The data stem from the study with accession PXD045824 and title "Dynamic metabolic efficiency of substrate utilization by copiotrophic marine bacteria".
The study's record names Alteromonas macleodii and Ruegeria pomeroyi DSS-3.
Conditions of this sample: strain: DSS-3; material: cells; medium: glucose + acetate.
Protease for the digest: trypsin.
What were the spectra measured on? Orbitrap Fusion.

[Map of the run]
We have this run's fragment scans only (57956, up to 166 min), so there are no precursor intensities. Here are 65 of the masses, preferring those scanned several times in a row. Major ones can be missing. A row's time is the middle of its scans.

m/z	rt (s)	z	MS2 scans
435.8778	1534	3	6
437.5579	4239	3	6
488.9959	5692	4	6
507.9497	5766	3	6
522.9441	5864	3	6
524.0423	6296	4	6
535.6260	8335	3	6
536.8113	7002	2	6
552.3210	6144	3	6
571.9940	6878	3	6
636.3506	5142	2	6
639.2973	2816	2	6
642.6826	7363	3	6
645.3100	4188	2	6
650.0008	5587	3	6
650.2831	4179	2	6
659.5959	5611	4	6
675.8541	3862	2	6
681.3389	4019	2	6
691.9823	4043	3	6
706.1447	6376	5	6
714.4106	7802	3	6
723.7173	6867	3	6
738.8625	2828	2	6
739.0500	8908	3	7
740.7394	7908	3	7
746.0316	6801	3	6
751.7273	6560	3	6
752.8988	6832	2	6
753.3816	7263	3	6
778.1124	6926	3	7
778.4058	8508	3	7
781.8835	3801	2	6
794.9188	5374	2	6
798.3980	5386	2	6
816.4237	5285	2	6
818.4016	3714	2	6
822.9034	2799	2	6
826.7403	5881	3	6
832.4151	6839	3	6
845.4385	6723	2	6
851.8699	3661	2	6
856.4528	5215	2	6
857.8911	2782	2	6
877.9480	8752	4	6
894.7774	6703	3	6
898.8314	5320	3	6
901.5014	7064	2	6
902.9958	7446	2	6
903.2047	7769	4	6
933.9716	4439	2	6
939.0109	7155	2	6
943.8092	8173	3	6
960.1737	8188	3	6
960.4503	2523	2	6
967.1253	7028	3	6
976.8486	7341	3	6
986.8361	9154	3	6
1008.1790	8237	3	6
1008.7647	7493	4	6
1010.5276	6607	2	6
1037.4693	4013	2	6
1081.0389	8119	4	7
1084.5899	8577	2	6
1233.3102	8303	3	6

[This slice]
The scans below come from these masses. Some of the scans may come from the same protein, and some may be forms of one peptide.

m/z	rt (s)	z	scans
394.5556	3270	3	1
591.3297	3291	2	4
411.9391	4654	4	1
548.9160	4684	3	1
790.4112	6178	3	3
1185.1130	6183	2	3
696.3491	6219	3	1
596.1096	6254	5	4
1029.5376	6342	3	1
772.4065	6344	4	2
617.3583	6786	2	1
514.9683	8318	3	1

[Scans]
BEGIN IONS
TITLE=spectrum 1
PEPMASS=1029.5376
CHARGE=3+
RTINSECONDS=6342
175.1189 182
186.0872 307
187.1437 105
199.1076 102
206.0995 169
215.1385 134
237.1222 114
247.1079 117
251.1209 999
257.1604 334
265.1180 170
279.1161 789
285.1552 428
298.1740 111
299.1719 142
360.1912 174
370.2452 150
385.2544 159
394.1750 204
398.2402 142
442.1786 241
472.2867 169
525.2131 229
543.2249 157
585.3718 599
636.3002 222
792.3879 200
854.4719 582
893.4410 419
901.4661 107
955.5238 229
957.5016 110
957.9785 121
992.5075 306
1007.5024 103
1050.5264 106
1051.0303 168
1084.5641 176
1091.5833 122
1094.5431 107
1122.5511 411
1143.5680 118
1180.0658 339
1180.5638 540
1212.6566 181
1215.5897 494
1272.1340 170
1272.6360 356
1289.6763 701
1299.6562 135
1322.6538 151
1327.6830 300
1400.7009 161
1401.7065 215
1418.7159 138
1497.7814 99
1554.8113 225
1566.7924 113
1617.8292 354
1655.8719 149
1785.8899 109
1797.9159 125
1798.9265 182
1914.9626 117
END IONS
What each peak is:
636.3002  y5
792.3879  y7
893.4410  y8
992.5075  y9
1091.5833  y10
1289.6763  y12
1418.7159  y13
186.0872  b3
285.1552  b4
398.2402  b5
1797.9159  b19
1272.6360  y12-NH3
1400.7009  y13-H2O
257.1604  a4
370.2452  a5
298.1740  internal-PTV
299.1719  internal-ALGG
1401.7065  y13-H2O 13C
1798.9265  b19 13C
ID: GGAVLTGGKPHALGGTFFEPTVVTGVTQEMK
Reliability: 90%
Probably co-isolated: MFYTLADGSSVEETGGLDKETPGDLSPIR/3 at m/z 1029.16, with y1 175.1189, b2 279.1161, y3 385.2544, b3 442.1786, y4 472.2867, b4 543.2249, y5 585.3718, y8 854.4719, y9 955.5238, y10 1084.5641, y11 1212.6566, y12 1327.6830, y14 1497.7814, y15 1554.8113

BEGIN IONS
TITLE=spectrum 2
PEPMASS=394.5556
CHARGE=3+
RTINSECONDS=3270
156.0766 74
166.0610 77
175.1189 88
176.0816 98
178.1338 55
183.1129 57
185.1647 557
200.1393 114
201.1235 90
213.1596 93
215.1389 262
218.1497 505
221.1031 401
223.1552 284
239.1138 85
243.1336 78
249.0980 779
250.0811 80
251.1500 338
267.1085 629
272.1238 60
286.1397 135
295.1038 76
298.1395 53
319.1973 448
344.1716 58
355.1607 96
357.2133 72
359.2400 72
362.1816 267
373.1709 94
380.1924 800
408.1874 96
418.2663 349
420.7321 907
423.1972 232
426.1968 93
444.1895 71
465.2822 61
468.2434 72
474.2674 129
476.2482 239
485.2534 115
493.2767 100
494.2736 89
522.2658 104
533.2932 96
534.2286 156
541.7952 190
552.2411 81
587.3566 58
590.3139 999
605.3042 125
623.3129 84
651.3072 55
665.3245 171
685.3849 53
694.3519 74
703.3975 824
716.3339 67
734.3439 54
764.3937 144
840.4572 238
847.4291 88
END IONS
What each peak is:
218.1497  y2
319.1973  y3
418.2663  y4
533.2932  y5
590.3139  y6
703.3975  y7
840.4572  y8
420.7321  y8++
485.2534  y9++
541.7952  y10++
213.1596  b2
764.3937  b7
200.1393  y2-H2O
201.1235  y2-NH3
685.3849  y7-H2O
476.2482  y9-H2O++
185.1647  a2
215.1389  internal-LE-CO
223.1552  internal-HL-CO
239.1138  internal-EH-CO
243.1336  internal-LE
249.0980  internal-EH-H2O
251.1500  internal-HL
267.1085  internal-EH
272.1238  internal-GDV
286.1397  internal-LGD
362.1816  internal-LEH-H2O
373.1709  internal-GDVT
380.1924  internal-LEH
423.1972  internal-HLGD
493.2767  internal-LEHL
ID: VLEHLGDVTAK
Reliability: 99%

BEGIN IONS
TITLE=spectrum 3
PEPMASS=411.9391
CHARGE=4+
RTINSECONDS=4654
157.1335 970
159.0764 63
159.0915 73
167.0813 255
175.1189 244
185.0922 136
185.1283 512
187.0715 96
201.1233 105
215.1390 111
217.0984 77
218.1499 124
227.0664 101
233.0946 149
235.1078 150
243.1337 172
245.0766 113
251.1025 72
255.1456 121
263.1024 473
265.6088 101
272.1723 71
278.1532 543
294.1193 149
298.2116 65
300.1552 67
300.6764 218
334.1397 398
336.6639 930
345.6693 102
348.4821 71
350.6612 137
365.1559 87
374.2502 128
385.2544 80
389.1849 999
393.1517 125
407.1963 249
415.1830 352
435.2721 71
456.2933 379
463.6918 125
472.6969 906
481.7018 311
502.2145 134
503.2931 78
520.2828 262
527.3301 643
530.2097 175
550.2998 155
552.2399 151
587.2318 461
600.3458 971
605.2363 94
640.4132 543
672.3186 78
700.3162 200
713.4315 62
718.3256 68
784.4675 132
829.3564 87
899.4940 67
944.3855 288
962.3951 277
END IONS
What each peak is:
278.1532  y2
407.1963  y3
520.2828  y4
187.0715  b2
605.2363  b6
718.3256  b7
962.3951  b9
481.7018  b9++
389.1849  y3-H2O
393.1517  b4-H2O
530.2097  b5-H2O
265.6088  b5-H2O++
587.2318  b6-H2O
294.1193  b6-H2O++
700.3162  b7-H2O
350.6612  b7-H2O++
829.3564  b8-H2O
415.1830  b8-H2O++
944.3855  b9-H2O
472.6969  b9-H2O++
159.0764  a2
300.1552  internal-GIE
ID: EGSHHGIEDYLEMK
Reliability: 99%
Probably co-isolated: ALFDALPEAKR/3 at m/z 410.90, with y1 175.1189, b2 185.1283, y3 374.2502, y4 503.2931, y5 600.3458, y6 713.4315, y7 784.4675, y8 899.4940

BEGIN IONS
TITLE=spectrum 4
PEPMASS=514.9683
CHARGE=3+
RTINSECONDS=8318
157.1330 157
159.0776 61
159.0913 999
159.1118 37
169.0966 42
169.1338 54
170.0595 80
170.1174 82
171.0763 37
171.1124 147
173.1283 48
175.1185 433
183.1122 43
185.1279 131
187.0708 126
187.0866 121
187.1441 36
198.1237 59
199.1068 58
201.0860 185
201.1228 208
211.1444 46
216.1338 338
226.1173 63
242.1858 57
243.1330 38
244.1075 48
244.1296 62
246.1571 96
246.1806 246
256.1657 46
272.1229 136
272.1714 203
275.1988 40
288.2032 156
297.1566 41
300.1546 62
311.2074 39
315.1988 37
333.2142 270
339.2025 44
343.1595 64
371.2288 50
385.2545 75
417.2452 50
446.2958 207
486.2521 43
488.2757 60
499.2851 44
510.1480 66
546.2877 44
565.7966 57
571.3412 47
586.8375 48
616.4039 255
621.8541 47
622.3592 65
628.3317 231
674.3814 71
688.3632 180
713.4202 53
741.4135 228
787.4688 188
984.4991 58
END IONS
What each peak is:
246.1806  y2
333.2142  y3
446.2958  y4
616.4039  y6
256.1657  b3
499.2851  b5
628.3317  b6
741.4135  b7
984.4991  b9
713.4202  b13++
315.1988  y3-H2O
371.2288  internal-GILS
486.2521  internal-LKDE
159.0913  immonium W
ID: AALKDEIWGILSKV
Reliability: 99%

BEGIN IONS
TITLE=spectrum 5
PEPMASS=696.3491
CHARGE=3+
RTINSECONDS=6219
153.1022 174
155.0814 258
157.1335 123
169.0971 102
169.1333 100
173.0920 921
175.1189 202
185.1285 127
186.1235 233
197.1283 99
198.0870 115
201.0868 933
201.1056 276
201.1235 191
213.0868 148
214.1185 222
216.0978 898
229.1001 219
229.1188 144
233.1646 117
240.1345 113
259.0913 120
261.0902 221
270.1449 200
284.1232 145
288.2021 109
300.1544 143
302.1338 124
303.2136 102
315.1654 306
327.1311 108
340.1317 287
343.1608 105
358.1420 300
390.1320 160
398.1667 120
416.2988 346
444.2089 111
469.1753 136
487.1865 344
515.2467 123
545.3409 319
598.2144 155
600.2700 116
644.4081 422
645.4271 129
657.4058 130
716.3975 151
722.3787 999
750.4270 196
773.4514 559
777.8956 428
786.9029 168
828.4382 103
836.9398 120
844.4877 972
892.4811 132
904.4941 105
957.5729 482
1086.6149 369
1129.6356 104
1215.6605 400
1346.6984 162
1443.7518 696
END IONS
What each peak is:
303.2136  y2
416.2988  y3
545.3409  y4
644.4081  y5
773.4514  y6
844.4877  y7
957.5729  y8
1086.6149  y9
1215.6605  y10
1346.6984  y11
1443.7518  y12
722.3787  y12++
786.9029  y13++
201.0868  b2
302.1338  b3
515.2467  b5
777.8956  y13-H2O++
284.1232  b3-H2O
398.1667  b4-H2O
173.0920  a2
157.1335  internal-LA-CO
185.1285  internal-LA
186.1235  internal-NV-CO
198.0870  internal-TN-H2O
201.1056  internal-PM-CO
201.1235  internal-VE-CO
214.1185  internal-NV
216.0978  internal-TN
229.1001  internal-PM
229.1188  internal-VE
259.0913  internal-EE
261.0902  internal-ME
300.1544  internal-AEV
315.1654  internal-TNV
340.1317  internal-EPM-H2O
343.1608  internal-NVE
358.1420  internal-EPM
390.1320  internal-MEE
444.2089  internal-ETNV
487.1865  internal-EPME
600.2700  internal-PMEEL
ID: AETNVEPMEELAEVELRK
Reliability: 99%

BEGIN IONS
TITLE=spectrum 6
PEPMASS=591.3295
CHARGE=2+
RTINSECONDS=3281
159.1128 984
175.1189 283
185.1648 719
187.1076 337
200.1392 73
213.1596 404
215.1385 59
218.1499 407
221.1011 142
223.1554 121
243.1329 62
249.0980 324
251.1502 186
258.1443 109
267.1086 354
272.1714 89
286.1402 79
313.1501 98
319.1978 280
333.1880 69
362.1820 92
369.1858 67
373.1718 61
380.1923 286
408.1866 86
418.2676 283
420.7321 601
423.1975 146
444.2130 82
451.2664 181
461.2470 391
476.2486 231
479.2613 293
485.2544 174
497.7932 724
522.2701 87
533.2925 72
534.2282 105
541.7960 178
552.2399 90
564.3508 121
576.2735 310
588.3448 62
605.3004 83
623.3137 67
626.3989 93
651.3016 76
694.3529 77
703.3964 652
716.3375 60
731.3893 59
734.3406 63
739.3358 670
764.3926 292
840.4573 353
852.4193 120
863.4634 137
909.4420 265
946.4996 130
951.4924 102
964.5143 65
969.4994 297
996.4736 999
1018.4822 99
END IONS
Same neutral mass as scan 2, at another charge and at about the same time. The peaks in common include scan 2's y3, y4, y5, y7, y8, y8++, y9++ and y10++.
What each peak is:
218.1499  y2
319.1978  y3
418.2676  y4
533.2925  y5
703.3964  y7
840.4573  y8
420.7321  y8++
969.4994  y9
485.2544  y9++
541.7960  y10++
213.1596  b2
479.2613  b4
764.3926  b7
863.4634  b8
964.5143  b9
200.1392  y2-H2O
258.1443  y5-H2O++
951.4924  y9-H2O
476.2486  y9-H2O++
461.2470  b4-H2O
946.4996  b9-H2O
185.1648  a2
451.2664  a4
215.1385  internal-LE-CO
223.1554  internal-HL-CO
243.1329  internal-LE
249.0980  internal-EH-H2O
251.1502  internal-HL
267.1086  internal-EH
286.1402  internal-LGD
362.1820  internal-LEH-H2O
373.1718  internal-GDVT
380.1923  internal-LEH
423.1975  internal-HLGD
ID: VLEHLGDVTAK
Reliability: 99%

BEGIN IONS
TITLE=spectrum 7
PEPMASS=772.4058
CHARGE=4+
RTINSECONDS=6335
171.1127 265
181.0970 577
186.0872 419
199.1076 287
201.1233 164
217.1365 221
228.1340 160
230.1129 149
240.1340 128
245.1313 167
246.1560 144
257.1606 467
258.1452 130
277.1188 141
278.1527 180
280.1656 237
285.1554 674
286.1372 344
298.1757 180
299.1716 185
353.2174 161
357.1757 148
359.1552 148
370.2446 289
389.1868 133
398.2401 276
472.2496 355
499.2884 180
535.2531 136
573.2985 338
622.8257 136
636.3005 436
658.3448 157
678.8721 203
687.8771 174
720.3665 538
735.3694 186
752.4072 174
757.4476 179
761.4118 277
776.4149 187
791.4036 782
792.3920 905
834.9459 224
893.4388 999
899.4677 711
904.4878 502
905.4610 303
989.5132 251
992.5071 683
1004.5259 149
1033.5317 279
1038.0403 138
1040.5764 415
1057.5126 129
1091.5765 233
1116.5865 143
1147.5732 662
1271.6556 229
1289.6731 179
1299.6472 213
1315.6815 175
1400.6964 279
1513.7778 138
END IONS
The same neutral mass as scan 1, at another charge and at about the same time. Shared peaks include scan 1's b4, b5, y5, y7, y8, y9, y10 and y12.
What each peak is:
278.1527  y2
535.2531  y4
636.3005  y5
735.3694  y6
792.3920  y7
893.4388  y8
992.5071  y9
1091.5765  y10
1289.6731  y12
186.0872  b3
285.1554  b4
398.2401  b5
499.2884  b6
687.8771  b16++
761.4118  b17++
834.9459  b18++
899.4677  b19++
389.1868  y3-H2O
1271.6556  y12-H2O
1400.6964  y13-H2O
678.8721  b16-H2O++
752.4072  b17-H2O++
989.5132  b21-H2O++
257.1606  a4
370.2446  a5
171.1127  internal-AV
181.0970  internal-PT-H2O
199.1076  internal-PT
201.1233  internal-TV
228.1340  internal-GAV
230.1129  internal-TQ
240.1340  internal-VTG-H2O
258.1452  internal-VTG
277.1188  internal-FE
280.1656  internal-PTV-H2O
298.1757  internal-PTV
299.1716  internal-ALGG
359.1552  internal-TQE
ID: GGAVLTGGKPHALGGTFFEPTVVTGVTQEMK
Reliability: 99%

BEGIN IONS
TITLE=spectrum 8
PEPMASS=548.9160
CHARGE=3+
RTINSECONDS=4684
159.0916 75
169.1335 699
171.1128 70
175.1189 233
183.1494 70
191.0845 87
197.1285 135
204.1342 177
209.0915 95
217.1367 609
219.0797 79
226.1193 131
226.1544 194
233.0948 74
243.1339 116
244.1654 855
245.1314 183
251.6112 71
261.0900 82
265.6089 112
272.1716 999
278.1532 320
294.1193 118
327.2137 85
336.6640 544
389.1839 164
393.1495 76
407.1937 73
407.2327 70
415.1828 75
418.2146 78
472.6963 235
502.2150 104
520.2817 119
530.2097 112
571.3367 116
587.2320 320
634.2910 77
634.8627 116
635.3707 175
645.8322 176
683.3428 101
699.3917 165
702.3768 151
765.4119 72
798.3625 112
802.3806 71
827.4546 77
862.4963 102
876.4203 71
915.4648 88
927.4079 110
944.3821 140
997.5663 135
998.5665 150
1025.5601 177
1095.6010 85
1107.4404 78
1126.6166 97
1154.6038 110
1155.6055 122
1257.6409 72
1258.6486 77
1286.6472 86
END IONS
Same neutral mass as scan 3, at another charge. The peaks in common include scan 3's y2, y3 and y4.
What each peak is:
278.1532  y2
407.1937  y3
520.2817  y4
683.3428  y5
798.3625  y6
927.4079  y7
389.1839  y3-H2O
393.1495  b4-H2O
530.2097  b5-H2O
265.6089  b5-H2O++
587.2320  b6-H2O
294.1193  b6-H2O++
415.1828  b8-H2O++
944.3821  b9-H2O
472.6963  b9-H2O++
1107.4404  b10-H2O
ID: EGSHHGIEDYLEMK
Reliability: 90%

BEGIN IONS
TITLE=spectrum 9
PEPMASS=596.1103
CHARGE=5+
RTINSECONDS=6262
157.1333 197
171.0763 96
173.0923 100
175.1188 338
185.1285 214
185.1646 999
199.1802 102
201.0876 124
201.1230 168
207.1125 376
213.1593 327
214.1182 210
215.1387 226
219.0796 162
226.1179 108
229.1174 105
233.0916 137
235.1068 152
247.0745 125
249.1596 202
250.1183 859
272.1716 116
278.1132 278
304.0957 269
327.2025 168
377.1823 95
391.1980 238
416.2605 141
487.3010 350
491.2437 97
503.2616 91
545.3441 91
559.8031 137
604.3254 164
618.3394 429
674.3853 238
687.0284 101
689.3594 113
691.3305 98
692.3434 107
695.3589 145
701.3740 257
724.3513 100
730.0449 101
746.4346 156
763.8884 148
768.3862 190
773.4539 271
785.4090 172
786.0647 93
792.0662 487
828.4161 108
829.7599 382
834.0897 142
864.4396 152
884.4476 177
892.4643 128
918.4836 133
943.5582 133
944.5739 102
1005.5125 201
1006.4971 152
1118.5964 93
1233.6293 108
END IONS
What each peak is: -
ID: none found

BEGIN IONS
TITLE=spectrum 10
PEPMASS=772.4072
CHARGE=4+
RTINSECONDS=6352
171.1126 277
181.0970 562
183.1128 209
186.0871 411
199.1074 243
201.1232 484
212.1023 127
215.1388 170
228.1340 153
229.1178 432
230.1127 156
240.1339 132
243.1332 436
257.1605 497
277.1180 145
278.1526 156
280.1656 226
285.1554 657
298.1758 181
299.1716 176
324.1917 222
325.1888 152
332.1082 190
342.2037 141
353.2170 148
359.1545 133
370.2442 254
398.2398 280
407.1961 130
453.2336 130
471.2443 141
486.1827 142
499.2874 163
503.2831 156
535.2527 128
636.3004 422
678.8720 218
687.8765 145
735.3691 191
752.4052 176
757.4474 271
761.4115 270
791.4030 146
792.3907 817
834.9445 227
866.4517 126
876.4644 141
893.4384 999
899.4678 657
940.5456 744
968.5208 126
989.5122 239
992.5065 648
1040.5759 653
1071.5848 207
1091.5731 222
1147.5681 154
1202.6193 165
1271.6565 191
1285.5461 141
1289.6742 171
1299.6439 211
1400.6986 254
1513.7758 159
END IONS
The same precursor as scan 7 and at about the same time. Recurring here: scan 7's y4, y5, y6, y7, y8, y9, y10 and y12.
What each peak is:
278.1526  y2
407.1961  y3
535.2527  y4
636.3004  y5
735.3691  y6
792.3907  y7
893.4384  y8
992.5065  y9
1091.5731  y10
1289.6742  y12
186.0871  b3
285.1554  b4
398.2398  b5
499.2874  b6
687.8765  b16++
761.4115  b17++
834.9445  b18++
899.4678  b19++
1271.6565  y12-H2O
1400.6986  y13-H2O
678.8720  b16-H2O++
752.4052  b17-H2O++
989.5122  b21-H2O++
257.1605  a4
370.2442  a5
171.1126  internal-AV
181.0970  internal-PT-H2O
183.1128  internal-TV-H2O
199.1074  internal-PT
201.1232  internal-TV
212.1023  internal-TQ-H2O
215.1388  internal-LT
228.1340  internal-GAV
230.1127  internal-TQ
277.1180  internal-FE
280.1656  internal-PTV-H2O
298.1758  internal-PTV
299.1716  internal-ALGG
359.1545  internal-TQE
ID: GGAVLTGGKPHALGGTFFEPTVVTGVTQEMK
Reliability: 99%
Probably co-isolated: EVLEMPNLIEVQK/2 at m/z 771.42, with b2 229.1178, b3 342.2037, b4 471.2443, y4 503.2831, y8 940.5456, y9 1071.5848

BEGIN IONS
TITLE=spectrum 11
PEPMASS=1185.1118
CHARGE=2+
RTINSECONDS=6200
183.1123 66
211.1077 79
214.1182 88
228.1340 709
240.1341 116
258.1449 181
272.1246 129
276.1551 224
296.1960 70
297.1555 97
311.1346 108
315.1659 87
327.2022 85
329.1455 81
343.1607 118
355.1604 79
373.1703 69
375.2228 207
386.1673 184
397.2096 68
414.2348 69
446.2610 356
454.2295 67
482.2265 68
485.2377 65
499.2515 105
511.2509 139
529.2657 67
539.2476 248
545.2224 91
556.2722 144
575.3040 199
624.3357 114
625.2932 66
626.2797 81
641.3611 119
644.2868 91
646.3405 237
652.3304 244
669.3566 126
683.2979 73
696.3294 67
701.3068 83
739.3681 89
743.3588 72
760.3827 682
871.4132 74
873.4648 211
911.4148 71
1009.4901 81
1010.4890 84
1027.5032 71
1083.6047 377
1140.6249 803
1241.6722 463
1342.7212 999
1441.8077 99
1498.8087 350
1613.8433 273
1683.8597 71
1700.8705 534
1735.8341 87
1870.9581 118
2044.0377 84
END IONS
What each peak is:
276.1551  y2
375.2228  y3
446.2610  y4
575.3040  y5
646.3405  y6
760.3827  y7
873.4648  y8
1083.6047  y10
1140.6249  y11
1241.6722  y12
1342.7212  y13
1498.8087  y15
1613.8433  y16
1700.8705  y17
1870.9581  y19
228.1340  b2
327.2022  b3
499.2515  b5
556.2722  b6
669.3566  b7
871.4132  b9
1027.5032  b11
258.1449  y2-H2O
743.3588  y7-NH3
211.1077  b2-NH3
482.2265  b5-NH3
539.2476  b6-NH3
652.3304  b7-NH3
739.3681  b8-NH3
911.4148  b10-NH3
1009.4901  b11-H2O
641.3611  a7
214.1182  internal-NV
272.1246  internal-VGD
329.1455  internal-VGDG
343.1607  internal-GDGL
373.1703  internal-DGLS
386.1673  internal-NVGD
1010.4890  b11-H2O 13C
ID: LNVGDGLSDGVTTGPLINAEAVEK
Reliability: 99%

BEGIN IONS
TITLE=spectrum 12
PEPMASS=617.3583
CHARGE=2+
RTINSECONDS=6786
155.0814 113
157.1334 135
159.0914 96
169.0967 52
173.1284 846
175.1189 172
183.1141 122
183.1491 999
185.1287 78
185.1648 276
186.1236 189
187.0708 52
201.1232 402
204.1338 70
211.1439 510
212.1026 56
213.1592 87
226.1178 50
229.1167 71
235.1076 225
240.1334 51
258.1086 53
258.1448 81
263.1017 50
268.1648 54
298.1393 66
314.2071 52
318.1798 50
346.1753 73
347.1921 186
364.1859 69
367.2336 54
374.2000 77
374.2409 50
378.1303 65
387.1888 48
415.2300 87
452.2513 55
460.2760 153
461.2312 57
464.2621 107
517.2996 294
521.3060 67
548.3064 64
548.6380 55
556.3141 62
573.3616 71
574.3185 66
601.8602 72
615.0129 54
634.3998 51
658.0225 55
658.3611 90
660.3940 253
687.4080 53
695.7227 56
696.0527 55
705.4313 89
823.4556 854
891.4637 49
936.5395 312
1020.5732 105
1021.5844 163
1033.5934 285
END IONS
What each peak is:
347.1921  y3
460.2760  y4
573.3616  y5
660.3940  y6
823.4556  y7
936.5395  y8
1033.5934  y9
517.2996  y9++
201.1232  b2
574.3185  b5
258.1448  y2-H2O
183.1141  b2-H2O
556.3141  b5-H2O
173.1284  a2
157.1334  internal-LA-CO
183.1491  internal-IP-CO
185.1287  internal-LA
211.1439  internal-IP
314.2071  internal-SLL
346.1753  internal-LYS-H2O
364.1859  internal-LYS
687.4080  internal-PLYSLL
ID: SIPLYSLLAEK
Reliability: 99%
Probably co-isolated: LVDTVALFGLGK/2 at m/z 616.87, with y2 204.1338, b2 213.1592, y4 374.2409, y5 521.3060, y7 705.4313, y10 1020.5732

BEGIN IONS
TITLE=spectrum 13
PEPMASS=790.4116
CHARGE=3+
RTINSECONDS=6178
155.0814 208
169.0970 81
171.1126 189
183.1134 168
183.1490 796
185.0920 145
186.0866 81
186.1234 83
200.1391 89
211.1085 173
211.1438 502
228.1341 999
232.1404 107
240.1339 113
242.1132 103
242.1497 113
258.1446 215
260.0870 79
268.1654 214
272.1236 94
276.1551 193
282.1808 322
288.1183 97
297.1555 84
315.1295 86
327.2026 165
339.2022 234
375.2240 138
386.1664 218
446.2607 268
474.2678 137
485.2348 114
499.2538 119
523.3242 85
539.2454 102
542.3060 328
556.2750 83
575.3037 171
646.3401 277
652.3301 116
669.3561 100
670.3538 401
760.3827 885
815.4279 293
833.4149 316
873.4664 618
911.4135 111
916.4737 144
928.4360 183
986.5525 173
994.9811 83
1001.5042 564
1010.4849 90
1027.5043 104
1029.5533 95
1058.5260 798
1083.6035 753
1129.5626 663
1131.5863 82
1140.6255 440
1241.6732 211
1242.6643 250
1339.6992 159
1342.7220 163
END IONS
Same neutral mass as scan 11, at another charge and at about the same time. Shared peaks include scan 11's y5, y6, y7, y8, y10, y11, y12 and y13.
What each peak is:
276.1551  y2
375.2240  y3
446.2607  y4
575.3037  y5
646.3401  y6
760.3827  y7
873.4664  y8
986.5525  y9
1083.6035  y10
542.3060  y10++
1140.6255  y11
1241.6732  y12
1342.7220  y13
228.1341  b2
327.2026  b3
499.2538  b5
556.2750  b6
669.3561  b7
928.4360  b10
1027.5043  b11
258.1446  y2-H2O
211.1085  b2-NH3
539.2454  b6-NH3
652.3301  b7-NH3
911.4135  b10-NH3
1010.4849  b11-NH3
200.1391  a2
155.0814  internal-GP
171.1126  internal-GL
183.1490  internal-PL-CO
186.0866  internal-NA
211.1438  internal-PL
260.0870  internal-SDG
268.1654  internal-GPL
272.1236  internal-VGD
315.1295  internal-NAE
386.1664  internal-NVGD
ID: LNVGDGLSDGVTTGPLINAEAVEK
Reliability: 99%

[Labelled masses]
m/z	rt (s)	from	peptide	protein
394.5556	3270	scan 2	VLEHLGDVTAK	gabD-2
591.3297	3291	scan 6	VLEHLGDVTAK	gabD-2
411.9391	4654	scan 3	EGSHHGIEDYLEMK	gabD-2
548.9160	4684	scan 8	EGSHHGIEDYLEMK	gabD-2
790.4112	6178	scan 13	LNVGDGLSDGVTTGPLINAEAVEK	gabD-2
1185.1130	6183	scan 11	LNVGDGLSDGVTTGPLINAEAVEK	gabD-2
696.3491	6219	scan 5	AETNVEPMEELAEVELRK	DUF465 domain-containing protein (Q5LUG5)
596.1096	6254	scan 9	not assigned	-
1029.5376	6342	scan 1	GGAVLTGGKPHALGGTFFEPTVVTGVTQEMK	gabD-2
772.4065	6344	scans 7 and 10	GGAVLTGGKPHALGGTFFEPTVVTGVTQEMK	gabD-2
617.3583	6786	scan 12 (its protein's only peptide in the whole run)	SIPLYSLLAEK	Type II/IV secretion system protein, TadC subfamily (Q5LNW2) (rests on one peptide)
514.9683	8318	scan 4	AALKDEIWGILSKV	DUF465 domain-containing protein (Q5LUG5)

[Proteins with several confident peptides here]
- Scans 1, 2, 3, 6, 7, 8, 10, 11 and 13: 4 peptides of Succinate-semialdehyde dehydrogenase (gabD-2, Q5LN84). These scans cover residues 337-402 and 484-497 of its 503 residues.
- Scans 4 and 5: 2 peptides of DUF465 domain-containing protein (SPO1089, Q5LUG5). These scans cover residues 46-63 and 66-79 of its 79 residues.